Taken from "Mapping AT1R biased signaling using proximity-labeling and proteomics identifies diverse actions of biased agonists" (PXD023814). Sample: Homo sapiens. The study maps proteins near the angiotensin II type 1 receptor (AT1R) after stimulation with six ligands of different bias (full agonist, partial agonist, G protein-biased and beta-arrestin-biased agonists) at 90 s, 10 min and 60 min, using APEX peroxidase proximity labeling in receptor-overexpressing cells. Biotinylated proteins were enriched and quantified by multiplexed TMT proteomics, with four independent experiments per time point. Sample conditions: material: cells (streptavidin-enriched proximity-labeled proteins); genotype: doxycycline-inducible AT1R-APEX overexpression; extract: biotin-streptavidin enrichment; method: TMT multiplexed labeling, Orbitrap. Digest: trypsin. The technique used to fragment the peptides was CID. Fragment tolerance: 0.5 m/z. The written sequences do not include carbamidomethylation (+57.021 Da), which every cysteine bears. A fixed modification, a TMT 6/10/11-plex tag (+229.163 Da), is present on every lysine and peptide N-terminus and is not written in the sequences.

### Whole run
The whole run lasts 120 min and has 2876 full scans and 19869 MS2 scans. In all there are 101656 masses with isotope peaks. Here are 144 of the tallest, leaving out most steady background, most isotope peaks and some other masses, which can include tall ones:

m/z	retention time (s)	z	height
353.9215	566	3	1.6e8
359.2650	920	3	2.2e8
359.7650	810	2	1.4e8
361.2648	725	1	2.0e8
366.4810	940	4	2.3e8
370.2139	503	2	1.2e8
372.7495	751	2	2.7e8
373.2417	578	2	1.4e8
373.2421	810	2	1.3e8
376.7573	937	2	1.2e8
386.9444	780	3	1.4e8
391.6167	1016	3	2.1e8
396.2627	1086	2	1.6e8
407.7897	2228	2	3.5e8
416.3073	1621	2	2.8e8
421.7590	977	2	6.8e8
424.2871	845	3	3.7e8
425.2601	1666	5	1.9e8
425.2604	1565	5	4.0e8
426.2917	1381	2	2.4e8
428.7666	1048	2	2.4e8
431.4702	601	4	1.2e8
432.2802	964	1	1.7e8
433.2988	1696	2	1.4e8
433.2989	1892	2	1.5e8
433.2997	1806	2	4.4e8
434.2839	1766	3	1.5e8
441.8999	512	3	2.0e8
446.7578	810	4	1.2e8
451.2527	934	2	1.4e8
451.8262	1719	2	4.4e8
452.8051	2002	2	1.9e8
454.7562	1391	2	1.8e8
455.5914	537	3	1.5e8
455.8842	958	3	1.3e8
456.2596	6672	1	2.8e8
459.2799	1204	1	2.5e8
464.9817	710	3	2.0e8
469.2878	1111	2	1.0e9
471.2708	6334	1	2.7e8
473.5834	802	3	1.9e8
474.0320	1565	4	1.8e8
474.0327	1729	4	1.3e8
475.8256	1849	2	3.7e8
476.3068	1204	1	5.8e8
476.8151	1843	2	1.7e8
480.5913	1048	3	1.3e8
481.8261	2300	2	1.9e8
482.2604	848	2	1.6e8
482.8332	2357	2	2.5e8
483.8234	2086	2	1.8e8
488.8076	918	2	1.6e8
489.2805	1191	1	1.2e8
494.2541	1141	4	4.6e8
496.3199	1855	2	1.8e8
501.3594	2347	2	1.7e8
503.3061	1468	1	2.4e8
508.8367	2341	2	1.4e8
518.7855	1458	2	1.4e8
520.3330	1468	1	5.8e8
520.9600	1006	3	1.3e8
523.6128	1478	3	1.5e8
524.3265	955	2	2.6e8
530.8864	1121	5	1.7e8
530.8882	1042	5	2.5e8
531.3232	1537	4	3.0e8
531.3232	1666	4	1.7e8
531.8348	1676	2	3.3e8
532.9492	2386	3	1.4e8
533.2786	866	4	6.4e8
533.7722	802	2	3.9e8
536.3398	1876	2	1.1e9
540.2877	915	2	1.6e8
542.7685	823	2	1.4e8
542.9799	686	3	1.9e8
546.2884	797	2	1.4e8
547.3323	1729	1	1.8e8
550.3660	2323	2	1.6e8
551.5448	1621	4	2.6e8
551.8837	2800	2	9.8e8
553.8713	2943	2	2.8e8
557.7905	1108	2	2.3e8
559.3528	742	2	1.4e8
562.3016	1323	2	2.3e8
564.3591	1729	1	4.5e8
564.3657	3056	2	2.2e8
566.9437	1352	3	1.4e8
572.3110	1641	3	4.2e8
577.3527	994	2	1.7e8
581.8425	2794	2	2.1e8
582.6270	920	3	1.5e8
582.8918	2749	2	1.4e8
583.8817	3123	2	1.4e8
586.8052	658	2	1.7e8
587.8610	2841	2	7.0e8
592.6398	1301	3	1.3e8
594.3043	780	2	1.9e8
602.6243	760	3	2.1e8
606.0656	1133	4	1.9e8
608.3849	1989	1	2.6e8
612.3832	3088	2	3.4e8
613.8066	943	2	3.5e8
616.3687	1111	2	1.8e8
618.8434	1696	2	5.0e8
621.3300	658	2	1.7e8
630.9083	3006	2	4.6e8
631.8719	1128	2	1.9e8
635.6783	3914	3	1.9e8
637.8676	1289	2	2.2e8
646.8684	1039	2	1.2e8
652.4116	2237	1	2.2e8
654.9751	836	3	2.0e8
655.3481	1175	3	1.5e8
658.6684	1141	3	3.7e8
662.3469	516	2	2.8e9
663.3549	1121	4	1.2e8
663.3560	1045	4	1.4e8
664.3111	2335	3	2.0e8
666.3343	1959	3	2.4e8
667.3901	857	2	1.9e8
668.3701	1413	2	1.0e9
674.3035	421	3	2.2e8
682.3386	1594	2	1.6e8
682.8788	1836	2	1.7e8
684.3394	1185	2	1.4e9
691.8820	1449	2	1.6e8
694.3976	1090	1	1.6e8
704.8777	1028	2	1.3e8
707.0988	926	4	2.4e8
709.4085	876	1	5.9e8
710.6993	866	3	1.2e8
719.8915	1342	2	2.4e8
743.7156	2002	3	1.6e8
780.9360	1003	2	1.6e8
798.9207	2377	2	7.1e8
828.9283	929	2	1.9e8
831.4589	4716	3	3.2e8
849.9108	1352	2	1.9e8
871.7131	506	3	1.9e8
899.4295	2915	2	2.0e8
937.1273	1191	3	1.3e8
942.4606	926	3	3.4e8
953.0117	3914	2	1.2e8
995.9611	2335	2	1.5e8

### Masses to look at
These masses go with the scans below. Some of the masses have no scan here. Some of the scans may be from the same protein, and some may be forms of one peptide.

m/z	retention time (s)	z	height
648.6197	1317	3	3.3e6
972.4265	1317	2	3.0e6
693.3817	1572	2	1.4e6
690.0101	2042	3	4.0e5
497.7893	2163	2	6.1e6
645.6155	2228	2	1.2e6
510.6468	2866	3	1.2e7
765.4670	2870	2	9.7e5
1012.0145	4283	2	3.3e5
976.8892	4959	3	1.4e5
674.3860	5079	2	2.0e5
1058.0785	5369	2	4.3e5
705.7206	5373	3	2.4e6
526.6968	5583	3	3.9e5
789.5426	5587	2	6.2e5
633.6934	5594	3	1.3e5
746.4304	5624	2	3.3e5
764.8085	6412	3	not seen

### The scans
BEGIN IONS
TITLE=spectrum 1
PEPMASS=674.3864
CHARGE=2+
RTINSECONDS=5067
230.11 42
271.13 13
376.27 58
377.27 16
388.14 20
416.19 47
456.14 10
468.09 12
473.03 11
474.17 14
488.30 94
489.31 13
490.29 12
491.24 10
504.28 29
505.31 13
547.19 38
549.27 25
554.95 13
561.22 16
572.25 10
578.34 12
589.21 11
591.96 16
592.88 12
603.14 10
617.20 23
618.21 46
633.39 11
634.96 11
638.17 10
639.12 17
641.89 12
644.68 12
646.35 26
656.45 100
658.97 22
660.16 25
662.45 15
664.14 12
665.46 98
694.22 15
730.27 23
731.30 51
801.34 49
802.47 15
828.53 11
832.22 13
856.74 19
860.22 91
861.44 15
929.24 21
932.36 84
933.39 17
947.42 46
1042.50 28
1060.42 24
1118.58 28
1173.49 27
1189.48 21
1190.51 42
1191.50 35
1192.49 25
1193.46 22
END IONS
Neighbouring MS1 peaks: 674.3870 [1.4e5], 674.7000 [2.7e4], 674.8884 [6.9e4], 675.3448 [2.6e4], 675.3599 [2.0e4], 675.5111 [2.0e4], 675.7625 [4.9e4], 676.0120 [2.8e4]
Proposed peptide: WMALESILR
Confidence: very high
Alternative assignments: none
Fragment matches: 388.14 [a1], 416.19 [b1], 488.30 [y4], 489.31 [y4 iso1], 547.19 [b2], 617.20 [y5], 618.21 [b3], 665.46 [prec-H2O²⁺], 730.27 [y6], 731.30 [b4], 801.34 [y7], 802.47 [y7 iso1], 860.22 [b5], 932.36 [y8], 933.39 [y8 iso1], 947.42 [b6], 1042.50 [b7-H2O], 1060.42 [b7], 1173.49 [b8]

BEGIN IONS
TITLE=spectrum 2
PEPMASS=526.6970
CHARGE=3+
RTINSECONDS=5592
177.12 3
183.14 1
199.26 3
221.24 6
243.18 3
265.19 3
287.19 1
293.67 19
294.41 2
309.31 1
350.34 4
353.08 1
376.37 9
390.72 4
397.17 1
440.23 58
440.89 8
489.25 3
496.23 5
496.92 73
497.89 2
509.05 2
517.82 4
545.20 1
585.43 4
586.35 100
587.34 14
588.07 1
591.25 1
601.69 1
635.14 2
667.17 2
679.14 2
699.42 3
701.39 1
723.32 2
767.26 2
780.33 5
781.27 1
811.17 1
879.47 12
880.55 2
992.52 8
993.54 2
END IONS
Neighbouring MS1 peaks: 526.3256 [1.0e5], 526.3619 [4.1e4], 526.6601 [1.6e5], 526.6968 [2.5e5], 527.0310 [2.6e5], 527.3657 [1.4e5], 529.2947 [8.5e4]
Proposed peptide: NIPIIVLPLK
Confidence: very high
Alternative assignments: none
Fragment matches: 293.67 [y3²⁺], 350.34 [y4²⁺], 376.37 [y1], 440.23 [b6²⁺], 489.25 [y2], 496.92 [b7²⁺], 586.35 [y3], 587.34 [y3 iso1], 699.42 [y4], 780.33 [b5], 781.27 [b5 iso1], 879.47 [b6], 880.55 [b6 iso1], 992.52 [b7], 993.54 [b7 iso1]

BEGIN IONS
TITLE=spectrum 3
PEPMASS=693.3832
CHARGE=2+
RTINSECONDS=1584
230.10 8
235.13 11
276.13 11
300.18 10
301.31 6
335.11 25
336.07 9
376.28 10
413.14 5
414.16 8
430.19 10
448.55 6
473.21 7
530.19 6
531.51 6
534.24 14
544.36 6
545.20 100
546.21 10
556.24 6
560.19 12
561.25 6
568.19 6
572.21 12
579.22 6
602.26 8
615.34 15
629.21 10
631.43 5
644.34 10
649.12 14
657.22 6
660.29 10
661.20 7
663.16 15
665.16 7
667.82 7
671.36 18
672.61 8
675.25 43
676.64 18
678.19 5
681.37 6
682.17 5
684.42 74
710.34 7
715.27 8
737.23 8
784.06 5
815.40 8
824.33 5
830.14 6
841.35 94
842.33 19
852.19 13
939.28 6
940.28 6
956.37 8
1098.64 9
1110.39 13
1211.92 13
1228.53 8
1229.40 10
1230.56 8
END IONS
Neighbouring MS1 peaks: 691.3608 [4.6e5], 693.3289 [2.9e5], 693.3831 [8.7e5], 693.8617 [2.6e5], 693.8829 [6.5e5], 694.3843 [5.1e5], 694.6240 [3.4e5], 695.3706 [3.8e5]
Proposed peptide: AEDGPGASLALR
Confidence: very high
Alternative assignments: none
Fragment matches: 430.19 [b2], 545.20 [b3], 546.21 [b3 iso1], 602.26 [b4], 671.36 [a5], 681.37 [b5-H2O], 684.42 [prec-H2O²⁺], 824.33 [y9-NH3], 841.35 [y9], 842.33 [y9 iso1], 956.37 [y10], 1098.64 [b10]

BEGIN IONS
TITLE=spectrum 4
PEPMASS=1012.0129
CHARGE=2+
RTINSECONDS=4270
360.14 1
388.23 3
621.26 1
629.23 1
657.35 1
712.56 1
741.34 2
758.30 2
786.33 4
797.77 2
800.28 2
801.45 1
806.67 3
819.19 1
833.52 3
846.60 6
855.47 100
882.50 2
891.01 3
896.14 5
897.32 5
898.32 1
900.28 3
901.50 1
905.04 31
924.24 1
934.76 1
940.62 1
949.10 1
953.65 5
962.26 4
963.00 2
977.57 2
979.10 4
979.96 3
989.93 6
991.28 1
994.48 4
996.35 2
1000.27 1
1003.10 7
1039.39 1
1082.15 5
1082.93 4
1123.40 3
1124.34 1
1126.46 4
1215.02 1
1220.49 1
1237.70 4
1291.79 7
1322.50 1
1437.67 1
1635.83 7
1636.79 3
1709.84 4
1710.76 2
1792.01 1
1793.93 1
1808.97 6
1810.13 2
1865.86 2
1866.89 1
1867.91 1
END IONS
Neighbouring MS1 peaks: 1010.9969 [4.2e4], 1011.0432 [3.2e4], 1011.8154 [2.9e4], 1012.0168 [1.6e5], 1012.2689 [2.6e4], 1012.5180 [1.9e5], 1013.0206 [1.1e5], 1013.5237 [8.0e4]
Proposed peptide: GTPTAENPEYLGLDVPV and a sodium ion in place of a proton (+21.982 Da), position not fixed by the fragments
Confidence: high
Alternative assignments: none
Fragment matches: 388.23 [b2], 786.33 [b6], 900.28 [b7], 1003.10 [prec-H2O²⁺], 1123.40 [y10], 1124.34 [y10 iso1], 1126.46 [b9], 1237.70 [y11], 1635.83 [y15], 1636.79 [y15 iso1], 1709.84 [b14], 1710.76 [b14 iso1], 1808.97 [b15], 1810.13 [b15 iso1]

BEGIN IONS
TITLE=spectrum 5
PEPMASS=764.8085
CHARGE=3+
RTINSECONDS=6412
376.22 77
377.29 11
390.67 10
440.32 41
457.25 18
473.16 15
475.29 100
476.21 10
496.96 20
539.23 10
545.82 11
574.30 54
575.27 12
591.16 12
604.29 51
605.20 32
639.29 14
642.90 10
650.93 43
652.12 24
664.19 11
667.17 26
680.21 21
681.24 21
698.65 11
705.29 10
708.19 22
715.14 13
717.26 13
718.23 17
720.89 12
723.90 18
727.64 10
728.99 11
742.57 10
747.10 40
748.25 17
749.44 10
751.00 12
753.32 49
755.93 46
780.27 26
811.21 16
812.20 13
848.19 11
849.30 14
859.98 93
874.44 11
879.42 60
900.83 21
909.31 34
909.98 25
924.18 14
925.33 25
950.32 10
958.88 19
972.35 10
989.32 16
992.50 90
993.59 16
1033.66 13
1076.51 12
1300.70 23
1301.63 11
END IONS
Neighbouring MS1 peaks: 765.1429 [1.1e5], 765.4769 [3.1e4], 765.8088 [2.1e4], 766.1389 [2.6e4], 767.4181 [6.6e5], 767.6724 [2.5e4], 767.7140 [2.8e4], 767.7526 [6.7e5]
Proposed peptide: NIPIIVLPLTDNWVVK
Confidence: very high
Alternative assignments: none
Fragment matches: 376.22 [y1], 377.29 [y1 iso1], 457.25 [b2 or y2-H2O], 475.29 [y2], 476.21 [y2 iso1], 545.82 [y7²⁺ or b8²⁺], 574.30 [y3], 575.27 [y3 iso1], 650.93 [y9²⁺], 667.17 [b4], 780.27 [b5], 859.98 [b13²⁺], 874.44 [y5], 879.42 [b6], 909.31 [b14²⁺], 958.88 [b15²⁺], 972.35 [y6-NH3], 989.32 [y6], 992.50 [b7], 993.59 [b7 iso1], 1300.70 [y9], 1301.63 [y9 iso1]

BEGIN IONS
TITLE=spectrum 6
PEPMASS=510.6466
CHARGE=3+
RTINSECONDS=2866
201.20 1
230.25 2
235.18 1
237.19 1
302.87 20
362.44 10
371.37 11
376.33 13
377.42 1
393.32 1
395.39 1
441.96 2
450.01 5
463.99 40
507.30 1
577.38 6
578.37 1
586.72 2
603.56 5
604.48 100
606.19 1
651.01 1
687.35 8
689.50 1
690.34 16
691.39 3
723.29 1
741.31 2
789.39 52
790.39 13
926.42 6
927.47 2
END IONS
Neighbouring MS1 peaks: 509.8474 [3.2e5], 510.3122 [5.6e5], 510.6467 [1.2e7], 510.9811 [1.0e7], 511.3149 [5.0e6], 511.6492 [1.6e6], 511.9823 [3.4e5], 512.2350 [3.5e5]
Proposed peptide: YLAIVHPMK
Confidence: very high
Alternative assignments: none
Fragment matches: 302.87 [y3²⁺], 362.44 [y4-H2O²⁺ or y4-NH3²⁺], 371.37 [y4²⁺], 376.33 [y1], 377.42 [y1 iso1], 463.99 [b6²⁺], 577.38 [b3], 578.37 [b3 iso1], 604.48 [y3], 690.34 [b4], 691.39 [b4 iso1], 741.31 [y4], 789.39 [b5], 790.39 [b5 iso1], 926.42 [b6], 927.47 [b6 iso1]

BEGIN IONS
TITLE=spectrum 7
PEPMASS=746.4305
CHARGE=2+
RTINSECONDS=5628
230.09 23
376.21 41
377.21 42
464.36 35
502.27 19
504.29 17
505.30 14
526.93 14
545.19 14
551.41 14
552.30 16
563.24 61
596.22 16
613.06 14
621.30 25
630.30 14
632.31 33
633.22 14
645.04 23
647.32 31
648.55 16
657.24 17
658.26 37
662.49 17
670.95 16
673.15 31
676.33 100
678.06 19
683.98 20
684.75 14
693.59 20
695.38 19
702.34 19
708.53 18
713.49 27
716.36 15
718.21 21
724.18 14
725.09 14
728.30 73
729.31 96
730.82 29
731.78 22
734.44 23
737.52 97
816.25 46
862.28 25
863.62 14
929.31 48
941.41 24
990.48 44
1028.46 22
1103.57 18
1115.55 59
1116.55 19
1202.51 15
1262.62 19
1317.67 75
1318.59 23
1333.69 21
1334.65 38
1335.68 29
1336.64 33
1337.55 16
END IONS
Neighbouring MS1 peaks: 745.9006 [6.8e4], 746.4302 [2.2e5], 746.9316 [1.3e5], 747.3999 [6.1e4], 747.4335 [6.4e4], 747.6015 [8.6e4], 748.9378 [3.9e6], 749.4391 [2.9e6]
Proposed peptide: FSVIWQLVDR
Confidence: very high
Alternative assignments: none
Fragment matches: 377.21 [b1], 464.36 [b2], 502.27 [y4], 545.19 [b3-H2O], 563.24 [b3], 630.30 [y5], 658.26 [b4-H2O], 676.33 [b4], 737.52 [prec-H2O²⁺], 816.25 [y6], 862.28 [b5], 929.31 [y7], 990.48 [b6], 1028.46 [y8], 1103.57 [b7], 1115.55 [y9], 1116.55 [y9 iso1], 1202.51 [b8], 1317.67 [b9], 1318.59 [b9 iso1]

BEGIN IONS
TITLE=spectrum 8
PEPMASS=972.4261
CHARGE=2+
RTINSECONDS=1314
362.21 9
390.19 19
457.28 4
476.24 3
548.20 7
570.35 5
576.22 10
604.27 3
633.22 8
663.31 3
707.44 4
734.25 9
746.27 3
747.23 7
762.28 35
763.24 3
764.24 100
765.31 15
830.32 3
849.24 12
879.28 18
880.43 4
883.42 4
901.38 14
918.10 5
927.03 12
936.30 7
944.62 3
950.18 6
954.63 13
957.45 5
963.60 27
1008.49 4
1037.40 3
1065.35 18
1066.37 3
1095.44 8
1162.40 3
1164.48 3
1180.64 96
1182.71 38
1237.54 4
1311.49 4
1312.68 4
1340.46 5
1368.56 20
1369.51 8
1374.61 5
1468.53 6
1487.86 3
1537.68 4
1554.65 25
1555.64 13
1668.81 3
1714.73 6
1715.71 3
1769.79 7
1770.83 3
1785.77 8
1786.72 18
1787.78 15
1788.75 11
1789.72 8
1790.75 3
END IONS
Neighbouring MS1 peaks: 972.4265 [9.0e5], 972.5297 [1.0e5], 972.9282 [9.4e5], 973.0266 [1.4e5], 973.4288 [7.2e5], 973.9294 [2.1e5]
Proposed peptide: CWGESSEDCQSLTR
Confidence: very high
Alternative assignments: none
Fragment matches: 362.21 [a1], 390.19 [b1], 476.24 [y4], 576.22 [b2], 604.27 [y5], 633.22 [b3], 734.25 [a4], 746.27 [y6-H2O], 747.23 [y6-NH3], 762.28 [b4], 763.24 [b4 iso1], 764.24 [y6], 765.31 [y6 iso1], 849.24 [b5], 879.28 [y7], 880.43 [y7 iso1], 936.30 [b6], 963.60 [prec-H2O²⁺], 1008.49 [y8], 1037.40 [a7], 1065.35 [b7], 1066.37 [b7 iso1], 1095.44 [y9], 1162.40 [b8-H2O], 1164.48 [y10-H2O], 1180.64 [b8], 1182.71 [y10], 1311.49 [y11], 1312.68 [y11 iso1], 1340.46 [b9], 1368.56 [y12], 1369.51 [y12 iso1], 1468.53 [b10], 1554.65 [y13], 1668.81 [b12], 1769.79 [b13], 1770.83 [b13 iso1]

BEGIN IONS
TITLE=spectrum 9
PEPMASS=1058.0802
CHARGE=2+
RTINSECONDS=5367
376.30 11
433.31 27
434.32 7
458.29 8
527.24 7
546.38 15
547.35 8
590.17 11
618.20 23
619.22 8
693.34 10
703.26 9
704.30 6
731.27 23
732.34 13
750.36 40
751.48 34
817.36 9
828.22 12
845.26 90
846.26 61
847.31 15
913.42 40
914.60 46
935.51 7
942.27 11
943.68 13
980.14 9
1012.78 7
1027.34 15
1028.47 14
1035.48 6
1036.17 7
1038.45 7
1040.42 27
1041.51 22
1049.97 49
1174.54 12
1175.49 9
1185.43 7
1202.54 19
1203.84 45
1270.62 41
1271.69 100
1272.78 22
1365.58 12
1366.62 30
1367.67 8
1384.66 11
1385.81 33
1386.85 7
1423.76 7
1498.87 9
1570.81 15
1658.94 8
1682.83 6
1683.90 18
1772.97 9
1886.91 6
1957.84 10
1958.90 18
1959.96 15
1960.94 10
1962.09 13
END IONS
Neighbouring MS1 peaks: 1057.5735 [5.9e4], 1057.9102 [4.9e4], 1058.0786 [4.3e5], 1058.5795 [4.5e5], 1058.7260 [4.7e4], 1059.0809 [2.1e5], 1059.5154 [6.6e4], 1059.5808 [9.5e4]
Proposed peptide: NNCLNPLFYGFLGK
Confidence: very high
Alternative assignments: none
Fragment matches: 376.30 [y1], 433.31 [y2], 434.32 [y2 iso1], 458.29 [b2], 546.38 [y3], 590.17 [a3], 618.20 [b3], 619.22 [b3 iso1], 693.34 [y4], 703.26 [a4], 731.27 [b4], 750.36 [y5], 817.36 [a5], 828.22 [b5-NH3], 845.26 [b5], 846.26 [b5 iso1], 913.42 [y6], 942.27 [b6], 1038.45 [b7-NH3], 1049.97 [prec-NH3²⁺], 1174.54 [a8], 1185.43 [b8-NH3], 1202.54 [b8], 1270.62 [y9], 1365.58 [b9], 1384.66 [y10], 1682.83 [b12]

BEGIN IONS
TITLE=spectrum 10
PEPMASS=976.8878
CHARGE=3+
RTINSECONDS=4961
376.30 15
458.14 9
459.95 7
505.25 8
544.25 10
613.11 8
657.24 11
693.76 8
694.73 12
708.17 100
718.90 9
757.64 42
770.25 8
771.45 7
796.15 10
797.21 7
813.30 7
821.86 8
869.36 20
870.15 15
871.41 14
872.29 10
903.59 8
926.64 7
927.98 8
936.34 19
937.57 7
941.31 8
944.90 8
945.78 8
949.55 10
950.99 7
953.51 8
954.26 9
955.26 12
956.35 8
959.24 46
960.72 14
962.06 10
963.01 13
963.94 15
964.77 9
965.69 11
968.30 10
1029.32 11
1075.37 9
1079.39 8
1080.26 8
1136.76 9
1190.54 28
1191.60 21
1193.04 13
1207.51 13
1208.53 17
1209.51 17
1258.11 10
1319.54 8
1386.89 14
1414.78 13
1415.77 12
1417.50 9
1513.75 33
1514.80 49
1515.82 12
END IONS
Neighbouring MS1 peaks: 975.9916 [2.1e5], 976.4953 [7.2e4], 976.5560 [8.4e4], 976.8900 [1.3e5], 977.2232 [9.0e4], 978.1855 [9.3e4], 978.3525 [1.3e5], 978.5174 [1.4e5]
Proposed peptide: NTVLLTWKPPEPAPETPFIYR at M+1
Confidence: very high
Alternative assignments: none
Fragment matches: 544.25 [b3], 657.24 [b4], 708.17 [b8²⁺], 757.64 [y13²⁺], 770.25 [b5], 796.15 [b10-H2O²⁺ or y6], 869.36 [b11²⁺], 871.41 [b6], 872.29 [b6 iso1], 936.34 [y14²⁺], 953.51 [b13²⁺], 1029.32 [y15²⁺], 1079.39 [y16²⁺], 1190.54 [y10], 1191.60 [y10 iso1], 1193.04 [y18²⁺], 1319.54 [y11], 1386.89 [a8], 1414.78 [b8], 1415.77 [b8 iso1], 1513.75 [y13]

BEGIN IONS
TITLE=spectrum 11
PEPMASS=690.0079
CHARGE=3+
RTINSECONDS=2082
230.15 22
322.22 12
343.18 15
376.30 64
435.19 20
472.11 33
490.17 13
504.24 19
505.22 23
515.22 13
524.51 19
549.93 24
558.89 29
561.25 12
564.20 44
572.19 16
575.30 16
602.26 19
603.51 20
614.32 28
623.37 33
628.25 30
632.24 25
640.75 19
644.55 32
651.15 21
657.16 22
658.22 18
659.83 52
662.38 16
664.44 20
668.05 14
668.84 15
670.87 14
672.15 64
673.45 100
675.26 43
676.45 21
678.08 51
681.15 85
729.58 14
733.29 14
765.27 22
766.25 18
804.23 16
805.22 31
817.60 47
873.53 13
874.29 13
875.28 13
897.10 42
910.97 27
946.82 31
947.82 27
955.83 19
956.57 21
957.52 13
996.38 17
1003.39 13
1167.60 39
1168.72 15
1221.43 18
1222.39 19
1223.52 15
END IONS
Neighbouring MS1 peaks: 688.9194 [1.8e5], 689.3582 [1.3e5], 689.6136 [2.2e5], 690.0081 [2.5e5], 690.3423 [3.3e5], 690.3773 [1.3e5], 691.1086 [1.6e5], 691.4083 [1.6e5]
Proposed peptide: AALEDSSGSSELQEIM[+15.9949]R
Confidence: high
Alternative assignments: none
Fragment matches: 322.22 [y2], 435.19 [y3], 515.22 [b9-H2O²⁺], 524.51 [b9²⁺], 558.89 [b10-H2O²⁺], 564.20 [y4], 614.32 [b4], 623.37 [b11-H2O²⁺], 632.24 [b11²⁺], 805.22 [y6], 817.60 [b14²⁺], 874.29 [b15²⁺]

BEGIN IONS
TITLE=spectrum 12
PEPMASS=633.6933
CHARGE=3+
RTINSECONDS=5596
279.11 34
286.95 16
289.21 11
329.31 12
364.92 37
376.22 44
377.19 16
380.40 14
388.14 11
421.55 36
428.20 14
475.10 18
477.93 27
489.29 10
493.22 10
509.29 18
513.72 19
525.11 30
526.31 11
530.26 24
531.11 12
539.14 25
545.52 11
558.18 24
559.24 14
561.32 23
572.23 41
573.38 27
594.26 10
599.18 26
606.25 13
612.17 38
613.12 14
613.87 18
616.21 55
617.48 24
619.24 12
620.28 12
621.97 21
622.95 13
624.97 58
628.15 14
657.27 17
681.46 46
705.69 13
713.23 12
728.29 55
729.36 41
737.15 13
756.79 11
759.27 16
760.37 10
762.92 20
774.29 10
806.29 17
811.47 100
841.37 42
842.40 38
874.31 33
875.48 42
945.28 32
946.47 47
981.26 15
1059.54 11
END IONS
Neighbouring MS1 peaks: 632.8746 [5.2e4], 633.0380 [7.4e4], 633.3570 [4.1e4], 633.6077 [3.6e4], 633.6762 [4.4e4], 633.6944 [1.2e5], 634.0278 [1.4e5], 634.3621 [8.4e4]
Proposed peptide: TNLVALLADFSHVNR
Confidence: very high
Alternative assignments: none
Fragment matches: 388.14 [y3], 477.93 [b7²⁺], 513.72 [b8²⁺], 525.11 [y4], 530.26 [a3 or y9²⁺], 558.18 [b3], 612.17 [y5], 613.12 [y5 iso1], 621.97 [y11²⁺], 657.27 [b4], 728.29 [b5], 756.79 [b12²⁺], 759.27 [y6], 760.37 [y6 iso1], 806.29 [b13²⁺], 841.37 [b6], 874.31 [y7], 945.28 [y8]

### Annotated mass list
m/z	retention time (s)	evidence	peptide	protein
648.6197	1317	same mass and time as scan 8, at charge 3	CWGESSEDCQSLTR	ERBB2
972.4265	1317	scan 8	CWGESSEDCQSLTR	ERBB2
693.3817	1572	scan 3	AEDGPGASLALR	OBSL1
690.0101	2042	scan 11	AALEDSSGSSELQEIM[+15.9949]R	EPS8
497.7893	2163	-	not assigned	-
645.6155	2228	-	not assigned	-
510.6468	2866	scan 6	YLAIVHPMK	AGTR1
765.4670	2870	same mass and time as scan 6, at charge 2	YLAIVHPMK	AGTR1
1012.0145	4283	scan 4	GTPTAENPEYLGLDVPV plus a sodium ion in place of a proton (+21.982 Da), site not determined	ERBB2
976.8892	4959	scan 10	NTVLLTWKPPEPAPETPFIYR at M+1	OBSL1
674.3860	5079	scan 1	WMALESILR	ERBB2
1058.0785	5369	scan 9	NNCLNPLFYGFLGK	AGTR1
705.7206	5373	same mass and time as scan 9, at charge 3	NNCLNPLFYGFLGK	AGTR1
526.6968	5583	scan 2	NIPIIVLPLK	IGSF3
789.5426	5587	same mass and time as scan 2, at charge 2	NIPIIVLPLK	IGSF3
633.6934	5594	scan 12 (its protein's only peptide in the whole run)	TNLVALLADFSHVNR	FRMPD4 (rests on one peptide)
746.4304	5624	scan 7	FSVIWQLVDR	IGSF3
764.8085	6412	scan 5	NIPIIVLPLTDNWVVK	a variant or close relative of IGSF3

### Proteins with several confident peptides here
- Scans 1, 4 and 8: 3 peptides of Receptor tyrosine-protein kinase erbB-2 (ERBB2, P04626). These scans cover residues 204-217, 888-896 and 1239-1255 of its 1255 residues.
- Scans 2, 5 and 7: 3 peptides of Immunoglobulin superfamily member 3 (IGSF3, O75054) or of its close relatives.
- Scans 3 and 10: 2 peptides of Obscurin-like protein 1 (OBSL1, O75147). These scans cover residues 184-195 and 532-552 of its 1896 residues.
- Scans 6 and 9: 2 peptides of Type-1 angiotensin II receptor (AGTR1, P30556). These scans cover residues 127-135 and 294-307 of its 359 residues.